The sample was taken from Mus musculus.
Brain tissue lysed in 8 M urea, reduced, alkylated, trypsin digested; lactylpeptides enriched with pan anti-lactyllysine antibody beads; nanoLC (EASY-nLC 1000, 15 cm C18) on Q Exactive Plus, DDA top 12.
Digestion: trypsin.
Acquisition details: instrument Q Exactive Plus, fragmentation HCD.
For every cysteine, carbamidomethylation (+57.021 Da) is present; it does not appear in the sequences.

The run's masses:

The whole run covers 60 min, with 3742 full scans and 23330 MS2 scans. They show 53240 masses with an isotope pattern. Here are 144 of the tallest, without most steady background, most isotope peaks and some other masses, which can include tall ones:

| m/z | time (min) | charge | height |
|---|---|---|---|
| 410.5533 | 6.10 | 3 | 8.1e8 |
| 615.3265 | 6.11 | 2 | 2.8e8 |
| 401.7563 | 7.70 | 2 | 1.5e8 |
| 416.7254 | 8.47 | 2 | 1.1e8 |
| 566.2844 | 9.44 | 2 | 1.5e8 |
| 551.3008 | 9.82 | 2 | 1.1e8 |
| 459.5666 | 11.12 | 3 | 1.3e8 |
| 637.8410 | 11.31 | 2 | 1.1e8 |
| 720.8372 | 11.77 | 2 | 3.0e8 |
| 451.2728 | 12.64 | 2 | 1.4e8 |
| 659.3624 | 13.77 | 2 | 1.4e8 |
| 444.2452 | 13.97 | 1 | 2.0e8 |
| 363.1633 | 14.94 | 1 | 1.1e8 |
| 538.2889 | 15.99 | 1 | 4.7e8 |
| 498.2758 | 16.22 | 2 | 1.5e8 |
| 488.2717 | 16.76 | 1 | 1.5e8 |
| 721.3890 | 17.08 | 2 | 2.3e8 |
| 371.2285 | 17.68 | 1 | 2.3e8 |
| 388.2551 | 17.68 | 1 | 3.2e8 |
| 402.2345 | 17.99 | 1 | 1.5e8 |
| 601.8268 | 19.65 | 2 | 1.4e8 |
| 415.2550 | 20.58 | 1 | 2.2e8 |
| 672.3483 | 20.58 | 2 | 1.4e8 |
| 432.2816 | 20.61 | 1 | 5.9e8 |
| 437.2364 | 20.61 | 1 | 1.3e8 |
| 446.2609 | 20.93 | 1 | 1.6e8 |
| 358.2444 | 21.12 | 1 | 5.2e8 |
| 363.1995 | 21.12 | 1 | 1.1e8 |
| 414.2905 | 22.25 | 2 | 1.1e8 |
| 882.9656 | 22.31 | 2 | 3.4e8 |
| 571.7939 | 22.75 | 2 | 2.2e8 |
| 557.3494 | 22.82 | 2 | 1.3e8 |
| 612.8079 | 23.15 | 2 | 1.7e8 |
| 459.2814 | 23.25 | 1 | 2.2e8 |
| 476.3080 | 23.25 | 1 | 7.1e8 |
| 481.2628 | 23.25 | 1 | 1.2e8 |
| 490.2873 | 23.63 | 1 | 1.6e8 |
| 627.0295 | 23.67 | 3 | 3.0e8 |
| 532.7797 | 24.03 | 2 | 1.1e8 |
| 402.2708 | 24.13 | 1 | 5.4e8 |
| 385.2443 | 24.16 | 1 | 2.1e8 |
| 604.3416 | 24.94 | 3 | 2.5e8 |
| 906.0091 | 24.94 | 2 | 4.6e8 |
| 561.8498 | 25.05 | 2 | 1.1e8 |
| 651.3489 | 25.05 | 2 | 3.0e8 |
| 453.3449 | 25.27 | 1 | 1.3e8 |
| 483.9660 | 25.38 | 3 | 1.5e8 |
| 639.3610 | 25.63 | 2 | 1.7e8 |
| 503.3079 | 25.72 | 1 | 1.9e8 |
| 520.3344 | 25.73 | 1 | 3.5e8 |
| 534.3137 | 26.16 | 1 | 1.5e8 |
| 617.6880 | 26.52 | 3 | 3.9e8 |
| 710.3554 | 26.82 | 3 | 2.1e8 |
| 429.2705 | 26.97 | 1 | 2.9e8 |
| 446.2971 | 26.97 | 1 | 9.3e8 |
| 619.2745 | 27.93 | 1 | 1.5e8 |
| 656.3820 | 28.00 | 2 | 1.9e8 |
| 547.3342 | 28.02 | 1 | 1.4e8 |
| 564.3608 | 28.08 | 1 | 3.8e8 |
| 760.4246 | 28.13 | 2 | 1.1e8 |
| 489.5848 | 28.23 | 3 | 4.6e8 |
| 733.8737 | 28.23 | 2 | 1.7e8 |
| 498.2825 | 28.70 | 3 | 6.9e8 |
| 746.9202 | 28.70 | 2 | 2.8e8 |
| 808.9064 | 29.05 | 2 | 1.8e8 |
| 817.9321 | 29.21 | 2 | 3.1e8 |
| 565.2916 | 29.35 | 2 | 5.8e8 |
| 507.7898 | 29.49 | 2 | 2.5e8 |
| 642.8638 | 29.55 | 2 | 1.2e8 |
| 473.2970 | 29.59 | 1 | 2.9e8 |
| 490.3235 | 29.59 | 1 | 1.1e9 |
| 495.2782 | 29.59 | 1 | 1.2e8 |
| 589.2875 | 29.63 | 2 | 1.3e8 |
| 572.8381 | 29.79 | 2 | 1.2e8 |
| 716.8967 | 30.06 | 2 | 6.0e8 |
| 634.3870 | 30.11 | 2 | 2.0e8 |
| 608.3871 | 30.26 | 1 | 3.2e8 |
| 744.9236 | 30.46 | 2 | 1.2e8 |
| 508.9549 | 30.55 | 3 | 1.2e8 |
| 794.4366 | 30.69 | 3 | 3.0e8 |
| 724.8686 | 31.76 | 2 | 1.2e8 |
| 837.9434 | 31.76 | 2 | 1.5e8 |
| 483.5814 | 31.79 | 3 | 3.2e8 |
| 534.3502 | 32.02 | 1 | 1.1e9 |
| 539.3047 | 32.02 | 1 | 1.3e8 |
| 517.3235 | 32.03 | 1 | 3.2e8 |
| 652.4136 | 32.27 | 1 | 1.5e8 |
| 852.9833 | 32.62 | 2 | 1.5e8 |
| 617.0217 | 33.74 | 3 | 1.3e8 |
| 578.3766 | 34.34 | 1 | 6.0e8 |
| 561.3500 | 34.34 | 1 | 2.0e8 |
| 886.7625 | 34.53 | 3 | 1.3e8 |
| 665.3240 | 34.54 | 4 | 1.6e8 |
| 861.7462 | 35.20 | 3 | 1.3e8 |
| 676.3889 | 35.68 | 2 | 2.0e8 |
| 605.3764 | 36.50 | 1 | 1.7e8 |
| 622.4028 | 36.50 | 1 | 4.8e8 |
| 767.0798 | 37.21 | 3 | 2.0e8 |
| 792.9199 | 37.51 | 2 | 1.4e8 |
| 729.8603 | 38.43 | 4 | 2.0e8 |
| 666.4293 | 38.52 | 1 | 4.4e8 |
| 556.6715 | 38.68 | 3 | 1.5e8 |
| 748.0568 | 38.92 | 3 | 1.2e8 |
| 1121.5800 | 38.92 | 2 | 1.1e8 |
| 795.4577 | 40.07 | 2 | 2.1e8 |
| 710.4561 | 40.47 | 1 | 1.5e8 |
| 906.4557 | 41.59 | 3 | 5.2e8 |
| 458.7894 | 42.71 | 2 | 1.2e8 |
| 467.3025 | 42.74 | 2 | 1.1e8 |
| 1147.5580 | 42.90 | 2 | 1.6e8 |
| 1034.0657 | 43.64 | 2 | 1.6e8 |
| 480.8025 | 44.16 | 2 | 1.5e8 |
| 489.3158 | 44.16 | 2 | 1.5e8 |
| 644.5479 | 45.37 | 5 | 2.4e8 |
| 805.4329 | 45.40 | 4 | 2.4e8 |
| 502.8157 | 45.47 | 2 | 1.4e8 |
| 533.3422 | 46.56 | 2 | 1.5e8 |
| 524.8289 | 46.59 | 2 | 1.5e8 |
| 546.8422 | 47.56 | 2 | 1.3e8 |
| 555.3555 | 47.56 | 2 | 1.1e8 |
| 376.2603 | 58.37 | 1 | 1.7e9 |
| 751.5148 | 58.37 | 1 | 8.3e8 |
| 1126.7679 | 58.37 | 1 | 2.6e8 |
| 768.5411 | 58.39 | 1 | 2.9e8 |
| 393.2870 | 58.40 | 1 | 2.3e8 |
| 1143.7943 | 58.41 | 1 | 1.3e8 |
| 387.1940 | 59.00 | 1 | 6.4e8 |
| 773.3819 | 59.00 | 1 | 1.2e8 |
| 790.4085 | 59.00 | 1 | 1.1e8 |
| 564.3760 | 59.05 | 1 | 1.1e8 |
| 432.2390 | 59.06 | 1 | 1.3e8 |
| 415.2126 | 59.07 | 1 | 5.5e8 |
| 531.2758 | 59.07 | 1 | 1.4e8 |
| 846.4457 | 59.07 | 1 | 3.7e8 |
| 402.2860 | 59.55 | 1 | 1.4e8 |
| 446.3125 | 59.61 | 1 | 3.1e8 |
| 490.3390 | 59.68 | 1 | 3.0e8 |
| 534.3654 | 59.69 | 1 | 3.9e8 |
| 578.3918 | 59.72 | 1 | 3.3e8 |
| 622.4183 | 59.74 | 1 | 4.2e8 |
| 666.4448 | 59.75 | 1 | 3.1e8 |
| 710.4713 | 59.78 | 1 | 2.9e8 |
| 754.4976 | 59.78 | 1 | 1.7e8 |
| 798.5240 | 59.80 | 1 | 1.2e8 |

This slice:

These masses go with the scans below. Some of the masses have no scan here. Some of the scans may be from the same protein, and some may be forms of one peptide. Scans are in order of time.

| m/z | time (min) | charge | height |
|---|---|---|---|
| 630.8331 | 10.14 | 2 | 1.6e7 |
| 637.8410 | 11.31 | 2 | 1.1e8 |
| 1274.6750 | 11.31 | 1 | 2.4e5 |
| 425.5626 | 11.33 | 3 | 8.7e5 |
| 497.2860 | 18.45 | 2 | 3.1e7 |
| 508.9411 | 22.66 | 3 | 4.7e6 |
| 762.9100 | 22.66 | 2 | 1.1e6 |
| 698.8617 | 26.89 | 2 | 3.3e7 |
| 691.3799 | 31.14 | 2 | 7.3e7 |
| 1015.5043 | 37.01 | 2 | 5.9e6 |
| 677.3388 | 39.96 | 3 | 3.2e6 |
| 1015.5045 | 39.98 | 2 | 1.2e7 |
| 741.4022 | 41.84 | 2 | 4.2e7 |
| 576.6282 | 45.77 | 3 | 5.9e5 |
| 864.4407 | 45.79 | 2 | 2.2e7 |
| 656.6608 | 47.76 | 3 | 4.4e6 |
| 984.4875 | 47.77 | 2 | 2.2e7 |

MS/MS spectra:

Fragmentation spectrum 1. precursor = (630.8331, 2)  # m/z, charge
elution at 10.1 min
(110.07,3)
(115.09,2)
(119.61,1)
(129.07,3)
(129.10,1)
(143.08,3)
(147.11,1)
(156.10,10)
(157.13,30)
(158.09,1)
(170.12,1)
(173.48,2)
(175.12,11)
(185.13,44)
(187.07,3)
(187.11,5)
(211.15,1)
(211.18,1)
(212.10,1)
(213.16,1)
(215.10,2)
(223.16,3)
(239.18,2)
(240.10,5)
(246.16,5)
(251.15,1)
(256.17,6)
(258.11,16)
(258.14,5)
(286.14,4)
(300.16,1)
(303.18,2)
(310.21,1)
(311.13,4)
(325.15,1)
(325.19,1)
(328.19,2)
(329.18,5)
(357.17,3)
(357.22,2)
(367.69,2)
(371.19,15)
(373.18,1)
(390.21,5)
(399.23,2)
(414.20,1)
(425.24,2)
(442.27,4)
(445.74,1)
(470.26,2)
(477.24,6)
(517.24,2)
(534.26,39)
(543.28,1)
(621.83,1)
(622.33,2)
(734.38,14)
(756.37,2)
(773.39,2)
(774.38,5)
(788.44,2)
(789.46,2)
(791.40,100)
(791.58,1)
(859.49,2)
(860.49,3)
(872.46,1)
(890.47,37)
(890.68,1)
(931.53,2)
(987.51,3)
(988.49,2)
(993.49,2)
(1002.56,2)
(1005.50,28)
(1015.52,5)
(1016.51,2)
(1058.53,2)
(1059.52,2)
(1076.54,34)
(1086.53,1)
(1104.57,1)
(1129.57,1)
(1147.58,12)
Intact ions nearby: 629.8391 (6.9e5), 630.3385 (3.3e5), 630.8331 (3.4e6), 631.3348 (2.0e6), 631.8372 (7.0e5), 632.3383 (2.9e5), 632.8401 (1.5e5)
Annotated peaks: 175.12 is y1, 303.18 is y2, 390.21 is y3, 477.24 is y4, 534.26 is y5, 734.38 is y6, 367.69 is y6++, 791.40 is y7, 890.47 is y8, 445.74 is y8++, 1005.50 is y9, 1076.54 is y10, 1147.58 is y11, 185.13 is b2, 256.17 is b3, 371.19 is b4, 470.26 is b5, 158.09 is y1-NH3, 373.18 is y3-NH3, 517.24 is y5-NH3, 773.39 is y7-H2O, 774.38 is y7-NH3, 872.46 is y8-H2O, 1058.53 is y10-H2O, 1129.57 is y11-H2O, 157.13 is a2, 442.27 is a5, 621.83 is precursor-H2O++, 115.09 is AA-CO internal, 143.08 is AA internal, 187.07 is AD internal, 187.11 is DV-CO internal, 215.10 is DV internal, 258.11 is AAD internal, 258.14 is GK(+72.02) internal, 286.14 is ADV internal, 357.22 is VGK(+72.02) internal
Candidates:
  LAADVGK(+72.02)GSSQR 0.90
From: ADP/ATP translocase 1 (Slc25a4, P48962)

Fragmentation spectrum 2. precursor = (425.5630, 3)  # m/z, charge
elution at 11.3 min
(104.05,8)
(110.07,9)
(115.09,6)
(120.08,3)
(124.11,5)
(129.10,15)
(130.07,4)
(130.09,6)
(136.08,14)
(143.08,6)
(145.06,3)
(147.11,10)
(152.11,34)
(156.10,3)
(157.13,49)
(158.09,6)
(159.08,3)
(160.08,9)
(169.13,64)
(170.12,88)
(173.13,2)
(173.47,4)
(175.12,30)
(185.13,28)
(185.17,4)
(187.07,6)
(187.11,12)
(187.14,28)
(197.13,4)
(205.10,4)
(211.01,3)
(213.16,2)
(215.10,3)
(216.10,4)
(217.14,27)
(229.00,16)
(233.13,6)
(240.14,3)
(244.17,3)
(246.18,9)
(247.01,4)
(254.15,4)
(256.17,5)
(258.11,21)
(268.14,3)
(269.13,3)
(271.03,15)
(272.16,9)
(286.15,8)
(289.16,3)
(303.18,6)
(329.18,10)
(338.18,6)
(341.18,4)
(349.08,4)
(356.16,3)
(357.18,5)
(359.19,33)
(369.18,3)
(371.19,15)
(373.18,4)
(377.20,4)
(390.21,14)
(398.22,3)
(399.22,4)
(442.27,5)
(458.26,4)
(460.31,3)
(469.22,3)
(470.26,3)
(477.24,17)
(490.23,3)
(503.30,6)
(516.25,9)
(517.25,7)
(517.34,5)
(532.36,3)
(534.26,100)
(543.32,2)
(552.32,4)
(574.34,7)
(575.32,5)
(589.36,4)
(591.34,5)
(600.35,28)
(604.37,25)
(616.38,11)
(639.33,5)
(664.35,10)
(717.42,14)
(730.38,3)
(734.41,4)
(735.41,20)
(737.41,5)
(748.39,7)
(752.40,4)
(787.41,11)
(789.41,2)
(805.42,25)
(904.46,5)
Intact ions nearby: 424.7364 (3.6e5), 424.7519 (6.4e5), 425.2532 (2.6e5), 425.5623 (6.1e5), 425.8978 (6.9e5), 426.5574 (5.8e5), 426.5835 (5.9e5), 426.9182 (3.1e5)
Relative to scan 1, the neutral mass is about 14.02 Da heavier. Shared peaks include that scan's b3, b4, b5, y1, y2, y3, y4 and y5. Moved by the same mass: that scan's y6 to 748.39, y7 to 805.42.
Annotated peaks: 175.12 is y1, 303.18 is y2, 390.21 is y3, 477.24 is y4, 534.26 is y5, 748.39 is y6, 805.42 is y7, 185.13 is b2, 256.17 is b3, 371.19 is b4, 470.26 is b5, 158.09 is y1-NH3, 286.15 is y2-NH3, 373.18 is y3-NH3, 516.25 is y5-H2O, 730.38 is y6-H2O, 787.41 is y7-H2O, 157.13 is a2, 442.27 is a5, 258.11 is AAD internal, 329.18 is GK(+86.04)G internal, 341.18 is K(+86.04)GS-H2O internal, 357.18 is AADV internal, 359.19 is K(+86.04)GS internal
Candidates:
  LAADVGK(+86.04)GSSQR 0.90
From: ADP/ATP translocase 1 (Slc25a4, P48962)

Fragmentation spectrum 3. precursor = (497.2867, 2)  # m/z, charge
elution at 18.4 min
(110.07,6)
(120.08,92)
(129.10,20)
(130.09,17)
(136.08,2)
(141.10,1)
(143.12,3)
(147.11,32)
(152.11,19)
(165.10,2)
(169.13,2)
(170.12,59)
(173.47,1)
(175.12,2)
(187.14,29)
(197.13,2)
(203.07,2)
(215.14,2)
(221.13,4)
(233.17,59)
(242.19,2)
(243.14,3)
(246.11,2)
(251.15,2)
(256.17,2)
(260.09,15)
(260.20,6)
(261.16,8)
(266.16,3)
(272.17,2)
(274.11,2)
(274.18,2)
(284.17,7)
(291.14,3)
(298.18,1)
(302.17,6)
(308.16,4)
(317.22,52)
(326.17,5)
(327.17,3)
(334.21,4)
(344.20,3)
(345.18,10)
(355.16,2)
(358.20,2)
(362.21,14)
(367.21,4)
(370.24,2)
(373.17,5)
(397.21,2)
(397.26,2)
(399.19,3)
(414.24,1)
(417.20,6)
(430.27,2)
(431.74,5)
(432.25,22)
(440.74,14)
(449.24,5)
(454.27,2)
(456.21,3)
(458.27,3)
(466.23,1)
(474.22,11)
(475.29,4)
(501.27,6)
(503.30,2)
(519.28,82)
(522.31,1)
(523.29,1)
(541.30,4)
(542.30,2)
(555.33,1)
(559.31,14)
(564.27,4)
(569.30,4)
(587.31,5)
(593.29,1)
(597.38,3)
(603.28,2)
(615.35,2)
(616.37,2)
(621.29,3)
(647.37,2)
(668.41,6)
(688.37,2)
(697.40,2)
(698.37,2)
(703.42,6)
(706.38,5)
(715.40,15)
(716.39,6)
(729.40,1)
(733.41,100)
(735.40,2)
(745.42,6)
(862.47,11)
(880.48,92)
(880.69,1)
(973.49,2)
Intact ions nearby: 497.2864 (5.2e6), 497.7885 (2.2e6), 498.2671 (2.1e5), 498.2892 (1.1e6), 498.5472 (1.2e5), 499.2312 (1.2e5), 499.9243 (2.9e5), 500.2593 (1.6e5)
Annotated peaks: 147.11 is y1, 260.20 is y2, 317.22 is y3, 432.25 is y4, 519.28 is y5, 733.41 is y6, 367.21 is y6++, 880.48 is y7, 440.74 is y7++, 261.16 is b2, 475.29 is b3, 129.10 is y1-H2O, 130.09 is y1-NH3, 242.19 is y2-H2O, 414.24 is y4-H2O, 501.27 is y5-H2O, 715.40 is y6-H2O, 358.20 is y6-H2O++, 862.47 is y7-H2O, 431.74 is y7-H2O++, 233.17 is a2, 203.07 is SD internal, 260.09 is SDG internal, 274.18 is K(+86.04)S-CO internal, 302.17 is K(+86.04)S internal, 334.21 is FK(+86.04)-CO internal, 362.21 is FK(+86.04) internal, 373.17 is SDGL internal, 399.19 is K(+86.04)SD-H2O internal, 417.20 is K(+86.04)SD internal, 449.24 is FK(+86.04)S internal, 474.22 is K(+86.04)SDG internal, 564.27 is FK(+86.04)SD internal, 120.08 is imm(F)
Candidates:
  IFK(+86.04)SDGLK 0.90
From: ADP/ATP translocase 1 (Slc25a4, P48962)

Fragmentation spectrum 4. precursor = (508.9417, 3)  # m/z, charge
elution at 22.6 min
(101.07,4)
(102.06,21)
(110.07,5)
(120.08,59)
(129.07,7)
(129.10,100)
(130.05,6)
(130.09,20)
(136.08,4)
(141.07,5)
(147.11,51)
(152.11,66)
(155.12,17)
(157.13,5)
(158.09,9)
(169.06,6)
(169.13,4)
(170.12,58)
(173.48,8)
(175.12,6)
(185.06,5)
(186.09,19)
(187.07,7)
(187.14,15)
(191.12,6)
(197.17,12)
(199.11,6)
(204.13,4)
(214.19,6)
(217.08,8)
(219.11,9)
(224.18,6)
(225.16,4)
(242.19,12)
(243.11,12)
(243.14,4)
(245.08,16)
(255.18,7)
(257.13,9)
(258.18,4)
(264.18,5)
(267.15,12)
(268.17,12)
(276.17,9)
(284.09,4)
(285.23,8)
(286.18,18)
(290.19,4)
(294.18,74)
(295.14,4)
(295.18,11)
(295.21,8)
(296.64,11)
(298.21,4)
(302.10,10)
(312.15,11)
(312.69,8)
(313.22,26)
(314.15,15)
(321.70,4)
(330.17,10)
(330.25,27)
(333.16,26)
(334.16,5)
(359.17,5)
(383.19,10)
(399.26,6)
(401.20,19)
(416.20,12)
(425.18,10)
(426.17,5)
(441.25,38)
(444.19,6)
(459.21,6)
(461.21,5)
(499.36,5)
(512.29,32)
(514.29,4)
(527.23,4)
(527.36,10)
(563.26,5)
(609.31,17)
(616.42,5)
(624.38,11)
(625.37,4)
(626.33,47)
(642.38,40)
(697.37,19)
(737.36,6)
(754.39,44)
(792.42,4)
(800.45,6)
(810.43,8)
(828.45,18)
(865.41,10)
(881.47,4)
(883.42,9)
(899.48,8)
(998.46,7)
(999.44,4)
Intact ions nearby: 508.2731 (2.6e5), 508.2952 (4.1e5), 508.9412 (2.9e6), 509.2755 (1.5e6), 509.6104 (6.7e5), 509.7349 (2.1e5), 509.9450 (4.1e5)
Annotated peaks: 147.11 is y1, 294.18 is y2, 441.25 is y3, 512.29 is y4, 626.33 is y5, 697.37 is y6, 754.39 is y7, 883.42 is y8, 998.46 is y9, 242.19 is b2, 313.22 is b3, 527.36 is b4, 264.18 is b4++, 642.38 is b5, 321.70 is b5++, 828.45 is b7, 899.48 is b8, 129.10 is y1-H2O, 130.09 is y1-NH3, 276.17 is y2-H2O, 609.31 is y5-NH3, 737.36 is y7-NH3, 224.18 is b2-H2O, 225.16 is b2-NH3, 295.21 is b3-H2O, 255.18 is b4-H2O++, 624.38 is b5-H2O, 312.69 is b5-H2O++, 810.43 is b7-H2O, 881.47 is b8-H2O, 214.19 is a2, 285.23 is a3, 499.36 is a4, 101.07 is GA-CO internal, 129.07 is GA internal, 158.09 is AN-CO internal, 169.06 is EG-H2O internal, 186.09 is AN internal, 187.07 is EG internal, 191.12 is AF-CO internal, 217.08 is DE-CO internal, 219.11 is AF internal, 243.11 is GAN internal, 245.08 is DE internal, 257.13 is ANA internal, 258.18 is AK(+86.04)-CO internal, 267.15 is FF-CO internal, 284.09 is DEG-H2O internal, 286.18 is AK(+86.04) internal, 295.14 is FF internal, 302.10 is DEG internal, 314.15 is GANA internal, 330.17 is K(+86.04)D internal, 333.16 is NAF internal, 399.26 is IAK(+86.04) internal, 401.20 is AK(+86.04)D internal, 459.21 is K(+86.04)DE internal, 514.29 is IAK(+86.04)D internal, 102.06 is imm(E), 120.08 is imm(F)
Candidates:
  KIAK(+86.04)DEGANAFFK 0.90
From: ADP/ATP translocase 1 (Slc25a4, P48962)

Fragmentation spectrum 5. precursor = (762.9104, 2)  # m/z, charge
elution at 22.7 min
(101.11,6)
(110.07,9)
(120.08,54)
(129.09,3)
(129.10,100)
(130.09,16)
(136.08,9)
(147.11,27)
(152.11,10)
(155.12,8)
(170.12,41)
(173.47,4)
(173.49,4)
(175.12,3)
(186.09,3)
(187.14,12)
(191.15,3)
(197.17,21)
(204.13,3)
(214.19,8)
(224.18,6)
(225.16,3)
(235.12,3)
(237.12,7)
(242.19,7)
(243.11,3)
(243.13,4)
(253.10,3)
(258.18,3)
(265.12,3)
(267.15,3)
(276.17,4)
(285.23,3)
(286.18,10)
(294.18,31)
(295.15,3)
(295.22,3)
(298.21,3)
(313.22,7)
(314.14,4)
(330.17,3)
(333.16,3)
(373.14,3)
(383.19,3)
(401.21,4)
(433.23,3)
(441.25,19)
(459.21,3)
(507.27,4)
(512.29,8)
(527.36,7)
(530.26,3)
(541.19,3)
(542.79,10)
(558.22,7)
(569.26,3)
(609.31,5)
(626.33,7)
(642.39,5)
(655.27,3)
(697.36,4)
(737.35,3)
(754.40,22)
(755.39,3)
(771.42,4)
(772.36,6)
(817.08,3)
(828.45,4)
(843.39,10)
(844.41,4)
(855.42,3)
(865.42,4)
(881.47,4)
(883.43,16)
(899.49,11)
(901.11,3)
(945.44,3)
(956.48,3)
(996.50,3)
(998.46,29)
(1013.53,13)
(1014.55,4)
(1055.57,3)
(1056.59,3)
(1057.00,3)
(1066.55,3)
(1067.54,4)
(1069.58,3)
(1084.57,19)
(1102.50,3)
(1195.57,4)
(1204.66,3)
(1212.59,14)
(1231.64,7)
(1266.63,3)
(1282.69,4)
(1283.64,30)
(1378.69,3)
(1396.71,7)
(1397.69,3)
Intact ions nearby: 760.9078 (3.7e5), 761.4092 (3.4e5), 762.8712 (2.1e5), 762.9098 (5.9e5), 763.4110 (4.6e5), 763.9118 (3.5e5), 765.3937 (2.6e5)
The same neutral mass as scan 4, at another charge and at about the same time. Recurring here: that scan's y2, y3, y4, y5, y6, y7, y8 and y9.
Annotated peaks: 147.11 is y1, 294.18 is y2, 441.25 is y3, 512.29 is y4, 626.33 is y5, 697.36 is y6, 754.40 is y7, 883.43 is y8, 998.46 is y9, 1212.59 is y10, 1283.64 is y11, 1396.71 is y12, 242.19 is b2, 313.22 is b3, 527.36 is b4, 642.39 is b5, 771.42 is b6, 828.45 is b7, 899.49 is b8, 1013.53 is b9, 507.27 is b9++, 1084.57 is b10, 542.79 is b10++, 1231.64 is b11, 1378.69 is b12, 129.10 is y1-H2O, 130.09 is y1-NH3, 276.17 is y2-H2O, 609.31 is y5-NH3, 865.42 is y8-H2O, 1195.57 is y10-NH3, 224.18 is b2-H2O, 225.16 is b2-NH3, 295.22 is b3-H2O, 881.47 is b8-H2O, 996.50 is b9-NH3, 1066.55 is b10-H2O, 1067.54 is b10-NH3, 101.11 is a1, 214.19 is a2, 285.23 is a3, 186.09 is AN internal, 243.11 is GAN internal, 258.18 is AK(+86.04)-CO internal, 286.18 is AK(+86.04) internal, 314.14 is GANA internal, 330.17 is K(+86.04)D internal, 333.16 is NAF internal, 401.21 is AK(+86.04)D internal, 459.21 is K(+86.04)DE internal, 120.08 is imm(F)
Candidates:
  KIAK(+86.04)DEGANAFFK 0.90
From: ADP/ATP translocase 1 (Slc25a4, P48962)

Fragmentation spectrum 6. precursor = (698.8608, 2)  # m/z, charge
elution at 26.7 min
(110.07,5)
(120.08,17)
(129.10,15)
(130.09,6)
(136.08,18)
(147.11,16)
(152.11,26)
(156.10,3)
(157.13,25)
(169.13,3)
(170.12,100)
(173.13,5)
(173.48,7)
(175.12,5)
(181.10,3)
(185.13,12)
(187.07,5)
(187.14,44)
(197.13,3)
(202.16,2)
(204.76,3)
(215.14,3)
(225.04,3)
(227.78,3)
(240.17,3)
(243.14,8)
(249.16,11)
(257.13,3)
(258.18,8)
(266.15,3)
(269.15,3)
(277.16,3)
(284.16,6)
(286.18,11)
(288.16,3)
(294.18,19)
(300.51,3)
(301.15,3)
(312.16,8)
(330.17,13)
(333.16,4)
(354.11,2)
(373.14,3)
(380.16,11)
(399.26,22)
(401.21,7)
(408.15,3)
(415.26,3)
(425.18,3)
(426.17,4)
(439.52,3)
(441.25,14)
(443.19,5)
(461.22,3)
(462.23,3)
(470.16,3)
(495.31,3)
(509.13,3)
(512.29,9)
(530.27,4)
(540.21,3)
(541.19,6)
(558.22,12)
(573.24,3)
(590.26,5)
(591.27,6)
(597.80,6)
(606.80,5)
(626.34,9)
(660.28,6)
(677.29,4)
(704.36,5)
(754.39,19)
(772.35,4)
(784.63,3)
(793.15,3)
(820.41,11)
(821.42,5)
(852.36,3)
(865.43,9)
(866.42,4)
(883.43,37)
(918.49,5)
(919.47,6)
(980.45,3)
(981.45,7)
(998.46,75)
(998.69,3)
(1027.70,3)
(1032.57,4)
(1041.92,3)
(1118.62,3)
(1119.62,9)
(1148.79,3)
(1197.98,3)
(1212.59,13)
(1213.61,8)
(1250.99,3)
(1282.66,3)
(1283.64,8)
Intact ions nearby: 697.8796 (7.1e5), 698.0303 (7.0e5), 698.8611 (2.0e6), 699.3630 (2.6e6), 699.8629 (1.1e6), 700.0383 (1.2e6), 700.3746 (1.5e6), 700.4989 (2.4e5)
Relative to scan 4, the neutral mass is about 128.10 Da lighter. Shared peaks include that scan's y1, y2, y3, y4, y5, y7, y8 and y9. Moved by the same mass: that scan's b3 to 185.13 (b2 here), b4 to 399.26 (b3 here).
Annotated peaks: 147.11 is y1, 294.18 is y2, 441.25 is y3, 512.29 is y4, 626.34 is y5, 754.39 is y7, 883.43 is y8, 998.46 is y9, 1212.59 is y10, 606.80 is y10++, 1283.64 is y11, 185.13 is b2, 399.26 is b3, 129.10 is y1-H2O, 130.09 is y1-NH3, 277.16 is y2-NH3, 865.43 is y8-H2O, 866.42 is y8-NH3, 980.45 is y9-H2O, 981.45 is y9-NH3, 597.80 is y10-H2O++, 157.13 is a2, 257.13 is ANA internal, 333.16 is NAF internal, 120.08 is imm(F)
Candidates:
  IAK(+86.04)DEGANAFFK 0.90
From: ADP/ATP translocase 1 (Slc25a4, P48962)

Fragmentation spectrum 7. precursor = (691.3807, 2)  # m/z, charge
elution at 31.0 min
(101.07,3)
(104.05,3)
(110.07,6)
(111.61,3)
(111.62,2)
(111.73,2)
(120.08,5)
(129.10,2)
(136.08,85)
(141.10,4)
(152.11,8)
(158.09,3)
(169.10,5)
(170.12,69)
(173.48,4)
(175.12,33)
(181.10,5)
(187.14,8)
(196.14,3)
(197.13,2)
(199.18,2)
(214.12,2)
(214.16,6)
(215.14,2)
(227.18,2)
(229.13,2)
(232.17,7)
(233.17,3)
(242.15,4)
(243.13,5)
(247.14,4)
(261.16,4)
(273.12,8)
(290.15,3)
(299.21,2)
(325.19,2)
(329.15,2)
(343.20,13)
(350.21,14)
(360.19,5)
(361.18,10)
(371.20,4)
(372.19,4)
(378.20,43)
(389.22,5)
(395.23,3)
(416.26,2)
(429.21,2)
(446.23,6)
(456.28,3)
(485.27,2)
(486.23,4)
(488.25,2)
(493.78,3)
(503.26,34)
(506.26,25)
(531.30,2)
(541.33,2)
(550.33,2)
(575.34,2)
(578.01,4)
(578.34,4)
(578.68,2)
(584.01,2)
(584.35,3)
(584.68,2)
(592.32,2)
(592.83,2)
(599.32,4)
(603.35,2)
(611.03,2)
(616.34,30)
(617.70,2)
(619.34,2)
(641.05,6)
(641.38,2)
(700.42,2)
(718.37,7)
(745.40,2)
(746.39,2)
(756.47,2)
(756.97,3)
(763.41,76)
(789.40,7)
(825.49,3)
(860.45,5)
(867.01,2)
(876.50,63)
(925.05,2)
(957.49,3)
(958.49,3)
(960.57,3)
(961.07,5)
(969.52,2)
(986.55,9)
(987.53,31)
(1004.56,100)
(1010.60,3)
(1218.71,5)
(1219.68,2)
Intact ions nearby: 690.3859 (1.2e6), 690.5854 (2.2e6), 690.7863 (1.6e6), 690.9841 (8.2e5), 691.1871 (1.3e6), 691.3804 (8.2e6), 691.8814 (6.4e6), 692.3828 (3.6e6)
Annotated peaks: 175.12 is y1, 290.15 is y2, 389.22 is y3, 503.26 is y5, 616.34 is y6, 763.41 is y7, 876.50 is y8, 1004.56 is y9, 378.20 is b2, 506.26 is b3, 619.34 is b4, 158.09 is y1-NH3, 273.12 is y2-NH3, 429.21 is y4-NH3, 486.23 is y5-NH3, 599.32 is y6-NH3, 745.40 is y7-H2O, 746.39 is y7-NH3, 986.55 is y9-H2O, 987.53 is y9-NH3, 493.78 is y9-H2O++, 360.19 is b2-H2O, 361.18 is b2-NH3, 488.25 is b3-H2O, 350.21 is a2, 214.12 is GGV internal, 214.16 is QI-CO internal, 233.17 is IF-CO internal, 242.15 is QI internal, 261.16 is IF internal, 329.15 is GGVD internal, 343.20 is K(+86.04)Q internal, 456.28 is K(+86.04)QI internal, 603.35 is K(+86.04)QIF internal, 101.07 is imm(Q), 120.08 is imm(F), 136.08 is imm(Y)
Candidates:
  YK(+86.04)QIFLGGVDR 0.90
From: ADP/ATP translocase 1 (Slc25a4, P48962)

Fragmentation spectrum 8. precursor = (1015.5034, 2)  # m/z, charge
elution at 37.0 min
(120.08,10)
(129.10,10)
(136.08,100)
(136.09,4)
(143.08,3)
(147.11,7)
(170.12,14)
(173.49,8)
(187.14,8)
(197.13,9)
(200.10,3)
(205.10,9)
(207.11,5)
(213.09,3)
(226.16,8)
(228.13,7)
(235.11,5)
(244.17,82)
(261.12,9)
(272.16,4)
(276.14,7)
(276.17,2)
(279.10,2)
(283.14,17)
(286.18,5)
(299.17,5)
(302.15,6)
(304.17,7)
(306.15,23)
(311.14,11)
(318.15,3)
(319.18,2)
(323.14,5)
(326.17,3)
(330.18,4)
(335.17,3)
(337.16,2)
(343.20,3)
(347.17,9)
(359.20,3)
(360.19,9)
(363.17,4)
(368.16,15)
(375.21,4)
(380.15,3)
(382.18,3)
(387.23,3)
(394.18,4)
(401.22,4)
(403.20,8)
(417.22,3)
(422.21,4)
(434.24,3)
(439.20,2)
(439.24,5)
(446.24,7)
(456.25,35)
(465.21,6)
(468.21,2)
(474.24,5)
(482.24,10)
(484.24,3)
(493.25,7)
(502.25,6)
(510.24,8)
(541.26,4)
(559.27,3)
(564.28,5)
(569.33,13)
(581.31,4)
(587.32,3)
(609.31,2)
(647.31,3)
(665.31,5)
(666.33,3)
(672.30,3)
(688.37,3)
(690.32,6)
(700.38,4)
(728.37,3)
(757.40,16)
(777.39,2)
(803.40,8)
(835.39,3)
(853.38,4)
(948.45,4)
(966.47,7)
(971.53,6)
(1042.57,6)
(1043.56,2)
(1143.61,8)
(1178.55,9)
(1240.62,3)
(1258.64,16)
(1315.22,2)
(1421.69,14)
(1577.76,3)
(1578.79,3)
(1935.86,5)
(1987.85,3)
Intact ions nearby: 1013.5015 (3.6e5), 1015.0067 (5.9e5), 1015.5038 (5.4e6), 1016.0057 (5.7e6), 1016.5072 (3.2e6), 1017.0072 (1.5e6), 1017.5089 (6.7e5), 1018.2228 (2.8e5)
Annotated peaks: 147.11 is y1, 244.17 is y2, 359.20 is y3, 456.25 is y4, 569.33 is y5, 700.38 is y6, 757.40 is y7, 971.53 is y8, 1042.57 is y9, 1143.61 is y10, 1258.64 is y11, 1421.69 is y12, 1577.76 is y14, 143.08 is b2, 306.15 is b3, 510.24 is b5, 609.31 is b6, 129.10 is y1-H2O, 226.16 is y2-H2O, 1240.62 is y11-H2O, 482.24 is a5, 581.31 is a6, 205.10 is FG internal, 207.11 is AY-CO internal, 213.09 is PD internal, 235.11 is AY internal, 272.16 is K(+86.04)G internal, 279.10 is YD internal, 283.14 is YF-CO internal, 286.18 is AK(+86.04) internal, 302.15 is GML internal, 304.17 is FGV internal, 311.14 is YF internal, 326.17 is LPD internal, 343.20 is AK(+86.04)G internal, 368.16 is YFG internal, 380.15 is YDT internal, 382.18 is AYF internal, 387.23 is TAK(+86.04) internal, 403.20 is K(+86.04)GM internal, 502.25 is DTAK(+86.04) internal, 120.08 is imm(F), 136.08 is imm(Y)
Candidates:
  AAYFGVYDTAK(+86.04)GMLPDPK 0.90
From: ADP/ATP translocase 1 (Slc25a4, P48962)

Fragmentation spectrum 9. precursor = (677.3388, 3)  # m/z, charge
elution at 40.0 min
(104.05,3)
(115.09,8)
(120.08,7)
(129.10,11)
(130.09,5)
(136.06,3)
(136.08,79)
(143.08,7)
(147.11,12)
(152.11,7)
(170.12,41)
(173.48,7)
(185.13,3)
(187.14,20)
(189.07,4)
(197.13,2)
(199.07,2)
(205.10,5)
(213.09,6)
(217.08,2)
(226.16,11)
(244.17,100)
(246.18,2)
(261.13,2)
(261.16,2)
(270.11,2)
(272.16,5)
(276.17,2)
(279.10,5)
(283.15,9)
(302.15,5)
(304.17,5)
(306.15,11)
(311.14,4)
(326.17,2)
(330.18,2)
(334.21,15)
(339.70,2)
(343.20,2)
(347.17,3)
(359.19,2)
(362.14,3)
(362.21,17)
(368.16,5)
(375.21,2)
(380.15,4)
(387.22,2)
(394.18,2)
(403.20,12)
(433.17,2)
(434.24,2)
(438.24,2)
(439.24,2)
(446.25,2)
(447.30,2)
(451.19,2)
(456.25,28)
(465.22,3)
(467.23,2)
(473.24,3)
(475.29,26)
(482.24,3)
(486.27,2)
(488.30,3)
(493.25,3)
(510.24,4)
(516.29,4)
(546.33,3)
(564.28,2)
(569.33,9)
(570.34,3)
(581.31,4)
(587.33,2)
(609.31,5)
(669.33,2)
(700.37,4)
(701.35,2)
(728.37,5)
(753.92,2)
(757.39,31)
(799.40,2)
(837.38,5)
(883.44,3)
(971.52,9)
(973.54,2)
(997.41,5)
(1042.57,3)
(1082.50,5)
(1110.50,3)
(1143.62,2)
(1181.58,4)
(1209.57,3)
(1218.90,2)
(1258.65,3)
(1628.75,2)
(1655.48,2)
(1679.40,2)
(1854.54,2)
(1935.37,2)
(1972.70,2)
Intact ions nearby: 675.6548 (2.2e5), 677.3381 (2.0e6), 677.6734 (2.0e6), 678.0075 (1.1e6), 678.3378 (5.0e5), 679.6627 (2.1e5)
The same neutral mass as scan 8, at another charge, but 3 min later. The peaks in common include that scan's y4, y5, y6, y7, y8, y9, y10 and y11.
Annotated peaks: 147.11 is y1, 244.17 is y2, 359.19 is y3, 456.25 is y4, 569.33 is y5, 700.37 is y6, 757.39 is y7, 971.52 is y8, 486.27 is y8++, 1042.57 is y9, 1143.62 is y10, 1258.65 is y11, 143.08 is b2, 306.15 is b3, 510.24 is b5, 609.31 is b6, 129.10 is y1-H2O, 130.09 is y1-NH3, 226.16 is y2-H2O, 438.24 is y4-H2O, 115.09 is a2, 482.24 is a5, 581.31 is a6, 189.07 is GM internal, 199.07 is DT-H2O internal, 205.10 is FG internal, 213.09 is PD internal, 217.08 is DT internal, 272.16 is K(+86.04)G internal, 279.10 is YD internal, 283.15 is YF-CO internal, 302.15 is GML internal, 304.17 is FGV internal, 311.14 is YF internal, 326.17 is LPD internal, 362.14 is YDT-H2O internal, 368.16 is YFG internal, 380.15 is YDT internal, 387.22 is TAK(+86.04) internal, 403.20 is K(+86.04)GM internal, 451.19 is YDTA internal, 467.23 is YFGV internal, 104.05 is imm(M), 120.08 is imm(F), 136.08 is imm(Y)
Candidates:
  AAYFGVYDTAK(+86.04)GMLPDPK 0.90
From: ADP/ATP translocase 1 (Slc25a4, P48962)

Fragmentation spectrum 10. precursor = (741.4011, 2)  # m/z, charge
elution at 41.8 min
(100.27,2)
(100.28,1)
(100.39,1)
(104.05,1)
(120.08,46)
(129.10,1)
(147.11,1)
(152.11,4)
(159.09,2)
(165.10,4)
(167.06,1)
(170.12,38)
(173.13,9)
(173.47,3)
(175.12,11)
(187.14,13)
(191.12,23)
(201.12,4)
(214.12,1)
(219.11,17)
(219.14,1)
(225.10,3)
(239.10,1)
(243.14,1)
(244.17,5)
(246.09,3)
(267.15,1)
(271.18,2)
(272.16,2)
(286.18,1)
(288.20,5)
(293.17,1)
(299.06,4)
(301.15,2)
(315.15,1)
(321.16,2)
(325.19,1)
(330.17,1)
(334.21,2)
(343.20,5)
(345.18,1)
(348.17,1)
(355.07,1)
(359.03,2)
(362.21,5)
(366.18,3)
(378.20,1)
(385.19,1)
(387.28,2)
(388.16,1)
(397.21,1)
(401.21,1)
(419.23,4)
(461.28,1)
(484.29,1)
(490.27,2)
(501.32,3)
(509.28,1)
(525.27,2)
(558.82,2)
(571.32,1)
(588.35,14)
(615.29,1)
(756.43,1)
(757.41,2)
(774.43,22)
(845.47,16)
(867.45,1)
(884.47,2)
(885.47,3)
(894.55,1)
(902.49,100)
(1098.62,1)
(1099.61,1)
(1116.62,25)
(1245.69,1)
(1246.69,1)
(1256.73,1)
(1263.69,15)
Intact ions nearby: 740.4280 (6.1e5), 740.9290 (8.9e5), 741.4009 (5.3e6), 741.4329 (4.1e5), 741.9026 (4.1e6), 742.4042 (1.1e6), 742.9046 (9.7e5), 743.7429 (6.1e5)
Annotated peaks: 175.12 is y1, 288.20 is y2, 387.28 is y3, 501.32 is y4, 588.35 is y5, 774.43 is y6, 845.47 is y7, 902.49 is y8, 1116.62 is y9, 558.82 is y9++, 1263.69 is y10, 219.11 is b2, 366.18 is b3, 271.18 is y2-NH3, 484.29 is y4-NH3, 571.32 is y5-NH3, 756.43 is y6-H2O, 884.47 is y8-H2O, 885.47 is y8-NH3, 1098.62 is y9-H2O, 1245.69 is y10-H2O, 348.17 is b3-H2O, 191.12 is a2, 214.12 is NV internal, 244.17 is K(+86.04)G-CO internal, 272.16 is K(+86.04)G internal, 301.15 is SNV internal, 315.15 is GAW internal, 334.21 is FK(+86.04)-CO internal, 343.20 is K(+86.04)GA internal, 362.21 is FK(+86.04) internal, 388.16 is WSN internal, 419.23 is FK(+86.04)G internal, 490.27 is FK(+86.04)GA internal, 509.28 is FFK(+86.04) internal, 120.08 is imm(F), 159.09 is imm(W), 1246.69 is y10-H2O iso1
Candidates:
  AFFK(+86.04)GAWSNVLR 0.90
From: ADP/ATP translocase 1 (Slc25a4, P48962) (or a close relative)

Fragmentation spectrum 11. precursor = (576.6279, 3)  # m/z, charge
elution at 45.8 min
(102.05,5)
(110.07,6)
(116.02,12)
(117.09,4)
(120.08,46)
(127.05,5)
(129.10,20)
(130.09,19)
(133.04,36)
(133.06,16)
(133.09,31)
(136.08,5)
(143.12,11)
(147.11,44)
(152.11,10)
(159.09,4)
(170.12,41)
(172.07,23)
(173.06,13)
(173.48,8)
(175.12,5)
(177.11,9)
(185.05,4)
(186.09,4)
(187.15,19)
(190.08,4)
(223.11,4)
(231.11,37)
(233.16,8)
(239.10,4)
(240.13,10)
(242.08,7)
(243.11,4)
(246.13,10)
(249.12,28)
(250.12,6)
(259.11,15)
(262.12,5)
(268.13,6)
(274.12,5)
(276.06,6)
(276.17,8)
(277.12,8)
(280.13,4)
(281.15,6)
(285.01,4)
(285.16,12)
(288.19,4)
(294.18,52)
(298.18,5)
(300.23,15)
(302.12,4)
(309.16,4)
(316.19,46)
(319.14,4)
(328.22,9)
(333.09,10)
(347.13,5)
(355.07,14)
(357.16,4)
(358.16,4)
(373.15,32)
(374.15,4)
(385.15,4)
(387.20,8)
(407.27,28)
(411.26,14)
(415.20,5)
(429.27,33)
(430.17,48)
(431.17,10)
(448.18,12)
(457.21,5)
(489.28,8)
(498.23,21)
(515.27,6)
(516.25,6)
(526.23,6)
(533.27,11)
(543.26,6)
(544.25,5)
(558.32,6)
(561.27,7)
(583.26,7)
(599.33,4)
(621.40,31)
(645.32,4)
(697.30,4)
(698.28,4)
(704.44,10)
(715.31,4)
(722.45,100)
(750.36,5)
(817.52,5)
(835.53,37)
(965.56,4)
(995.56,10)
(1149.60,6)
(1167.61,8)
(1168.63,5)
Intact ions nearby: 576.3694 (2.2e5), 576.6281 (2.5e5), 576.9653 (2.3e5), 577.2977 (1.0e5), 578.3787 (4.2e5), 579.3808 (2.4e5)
Annotated peaks: 147.11 is y1, 294.18 is y2, 407.27 is y3, 621.40 is y4, 722.45 is y5, 835.53 is y6, 995.56 is y7, 1167.61 is y9, 277.12 is b2, 448.18 is b4, 561.27 is b5, 129.10 is y1-H2O, 130.09 is y1-NH3, 276.17 is y2-H2O, 704.44 is y5-H2O, 817.52 is y6-H2O, 489.28 is y7-H2O++, 1149.60 is y9-H2O, 259.11 is b2-H2O, 373.15 is b3-H2O, 430.17 is b4-H2O, 543.26 is b5-H2O, 715.31 is b7-H2O, 102.05 is a1, 249.12 is a2, 533.27 is a5, 172.07 is NG internal, 173.06 is GD internal, 246.13 is CL-CO internal, 262.12 is FN internal, 274.12 is CL internal, 276.06 is DC internal, 285.16 is NGL internal, 288.19 is TK(+86.04)-CO internal, 298.18 is TK(+86.04)-H2O internal, 300.23 is K(+86.04)I-CO internal, 316.19 is TK(+86.04) internal, 319.14 is FNG internal, 328.22 is K(+86.04)I internal, 333.09 is GDC internal, 411.26 is LTK(+86.04)-H2O internal, 429.27 is LTK(+86.04) internal, 120.08 is imm(F), 133.04 is imm(C(cam))
Candidates:
  EFNGLGDCLTK(+86.04)IFK 0.90
From: ADP/ATP translocase 1 (Slc25a4, P48962)

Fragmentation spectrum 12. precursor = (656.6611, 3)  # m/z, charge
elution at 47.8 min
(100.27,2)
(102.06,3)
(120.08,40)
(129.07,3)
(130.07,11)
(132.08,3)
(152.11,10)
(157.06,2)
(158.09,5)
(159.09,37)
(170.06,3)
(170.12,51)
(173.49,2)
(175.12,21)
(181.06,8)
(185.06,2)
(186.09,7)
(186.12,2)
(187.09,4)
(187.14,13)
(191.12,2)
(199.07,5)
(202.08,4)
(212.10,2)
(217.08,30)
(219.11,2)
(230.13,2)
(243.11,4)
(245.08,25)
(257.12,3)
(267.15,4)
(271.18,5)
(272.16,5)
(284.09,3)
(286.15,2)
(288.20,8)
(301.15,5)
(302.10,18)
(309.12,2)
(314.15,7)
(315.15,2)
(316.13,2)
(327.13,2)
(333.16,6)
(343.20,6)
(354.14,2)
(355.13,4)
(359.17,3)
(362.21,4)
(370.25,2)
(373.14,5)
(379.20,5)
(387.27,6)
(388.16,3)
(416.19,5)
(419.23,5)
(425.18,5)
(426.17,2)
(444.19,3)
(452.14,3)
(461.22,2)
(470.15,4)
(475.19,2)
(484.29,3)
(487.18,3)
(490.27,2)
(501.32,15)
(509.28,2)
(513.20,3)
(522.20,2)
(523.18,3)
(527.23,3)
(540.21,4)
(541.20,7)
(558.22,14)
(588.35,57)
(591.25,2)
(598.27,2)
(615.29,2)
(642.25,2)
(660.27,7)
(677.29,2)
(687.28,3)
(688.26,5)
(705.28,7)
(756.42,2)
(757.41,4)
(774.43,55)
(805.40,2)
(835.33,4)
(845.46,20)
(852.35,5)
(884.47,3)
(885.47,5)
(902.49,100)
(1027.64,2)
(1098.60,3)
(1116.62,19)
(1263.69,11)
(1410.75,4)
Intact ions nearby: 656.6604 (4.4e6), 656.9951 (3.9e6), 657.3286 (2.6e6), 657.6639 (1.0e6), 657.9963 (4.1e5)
Compared with scan 10, the neutral mass is about 486.17 Da heavier. Shared peaks include that scan's y3, y4, y5, y6, y7, y8, y9 and y10. Shifted by that mass: scan 10's b2 to 705.28 (b7 here).
Annotated peaks: 175.12 is y1, 288.20 is y2, 387.27 is y3, 501.32 is y4, 588.35 is y5, 774.43 is y6, 845.46 is y7, 902.49 is y8, 1116.62 is y9, 1263.69 is y10, 1410.75 is y11, 245.08 is b2, 302.10 is b3, 373.14 is b4, 487.18 is b5, 558.22 is b6, 705.28 is b7, 158.09 is y1-NH3, 271.18 is y2-NH3, 370.25 is y3-NH3, 484.29 is y4-NH3, 756.42 is y6-H2O, 757.41 is y6-NH3, 379.20 is y6-NH3++, 884.47 is y8-H2O, 885.47 is y8-NH3, 1098.60 is y9-H2O, 284.09 is b3-H2O, 355.13 is b4-H2O, 470.15 is b5-NH3, 540.21 is b6-H2O, 541.20 is b6-NH3, 687.28 is b7-H2O, 688.26 is b7-NH3, 835.33 is b8-NH3, 217.08 is a2, 677.29 is a7, 129.07 is GA internal, 186.09 is AN internal, 191.12 is AF-CO internal, 202.08 is SN internal, 219.11 is AF internal, 243.11 is GAN internal, 257.12 is ANA internal, 272.16 is K(+86.04)G internal, 301.15 is SNV internal, 314.15 is GANA internal, 315.15 is GAW internal, 333.16 is NAF internal, 343.20 is K(+86.04)GA internal, 362.21 is FK(+86.04) internal, 388.16 is WSN internal, 419.23 is FK(+86.04)G internal, 490.27 is FK(+86.04)GA internal, 509.28 is FFK(+86.04) internal, 102.06 is imm(E), 120.08 is imm(F), 159.09 is imm(W)
Candidates:
  DEGANAFFK(+86.04)GAWSNVLR 0.90
From: ADP/ATP translocase 1 (Slc25a4, P48962)

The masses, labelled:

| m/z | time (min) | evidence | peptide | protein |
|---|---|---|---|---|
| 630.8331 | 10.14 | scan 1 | LAADVGK(+72.02)GSSQR | Slc25a4 |
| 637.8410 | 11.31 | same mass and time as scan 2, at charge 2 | LAADVGK(+86.04)GSSQR | Slc25a4 |
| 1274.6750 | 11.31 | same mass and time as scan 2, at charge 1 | LAADVGK(+86.04)GSSQR | Slc25a4 |
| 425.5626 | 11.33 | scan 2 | LAADVGK(+86.04)GSSQR | Slc25a4 |
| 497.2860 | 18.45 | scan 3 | IFK(+86.04)SDGLK | Slc25a4 |
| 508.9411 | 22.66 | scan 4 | KIAK(+86.04)DEGANAFFK | Slc25a4 |
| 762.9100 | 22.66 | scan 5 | KIAK(+86.04)DEGANAFFK | Slc25a4 |
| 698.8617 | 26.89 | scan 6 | IAK(+86.04)DEGANAFFK | Slc25a4 |
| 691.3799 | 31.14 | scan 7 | YK(+86.04)QIFLGGVDR | Slc25a4 |
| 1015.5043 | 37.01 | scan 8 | AAYFGVYDTAK(+86.04)GMLPDPK | Slc25a4 |
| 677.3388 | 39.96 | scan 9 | AAYFGVYDTAK(+86.04)GMLPDPK | Slc25a4 |
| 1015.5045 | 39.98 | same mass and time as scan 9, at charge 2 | AAYFGVYDTAK(+86.04)GMLPDPK | Slc25a4 |
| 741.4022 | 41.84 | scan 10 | AFFK(+86.04)GAWSNVLR | Slc25a4 (or a close relative) |
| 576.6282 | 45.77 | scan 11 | EFNGLGDCLTK(+86.04)IFK | Slc25a4 |
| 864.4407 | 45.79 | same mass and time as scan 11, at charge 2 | EFNGLGDCLTK(+86.04)IFK | Slc25a4 |
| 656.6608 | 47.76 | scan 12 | DEGANAFFK(+86.04)GAWSNVLR | Slc25a4 |
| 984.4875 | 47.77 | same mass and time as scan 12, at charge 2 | DEGANAFFK(+86.04)GAWSNVLR | Slc25a4 |

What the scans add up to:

- Scans 1, 2, 3, 4, 5, 6, 7, 8, 9, 10, 11 and 12: 9 peptides of ADP/ATP translocase 1 (Slc25a4, P48962). These scans cover residues 95-105, 141-171, 189-206 and 260-280 of its 298 residues. 1 of the peptides could also come from a close relative.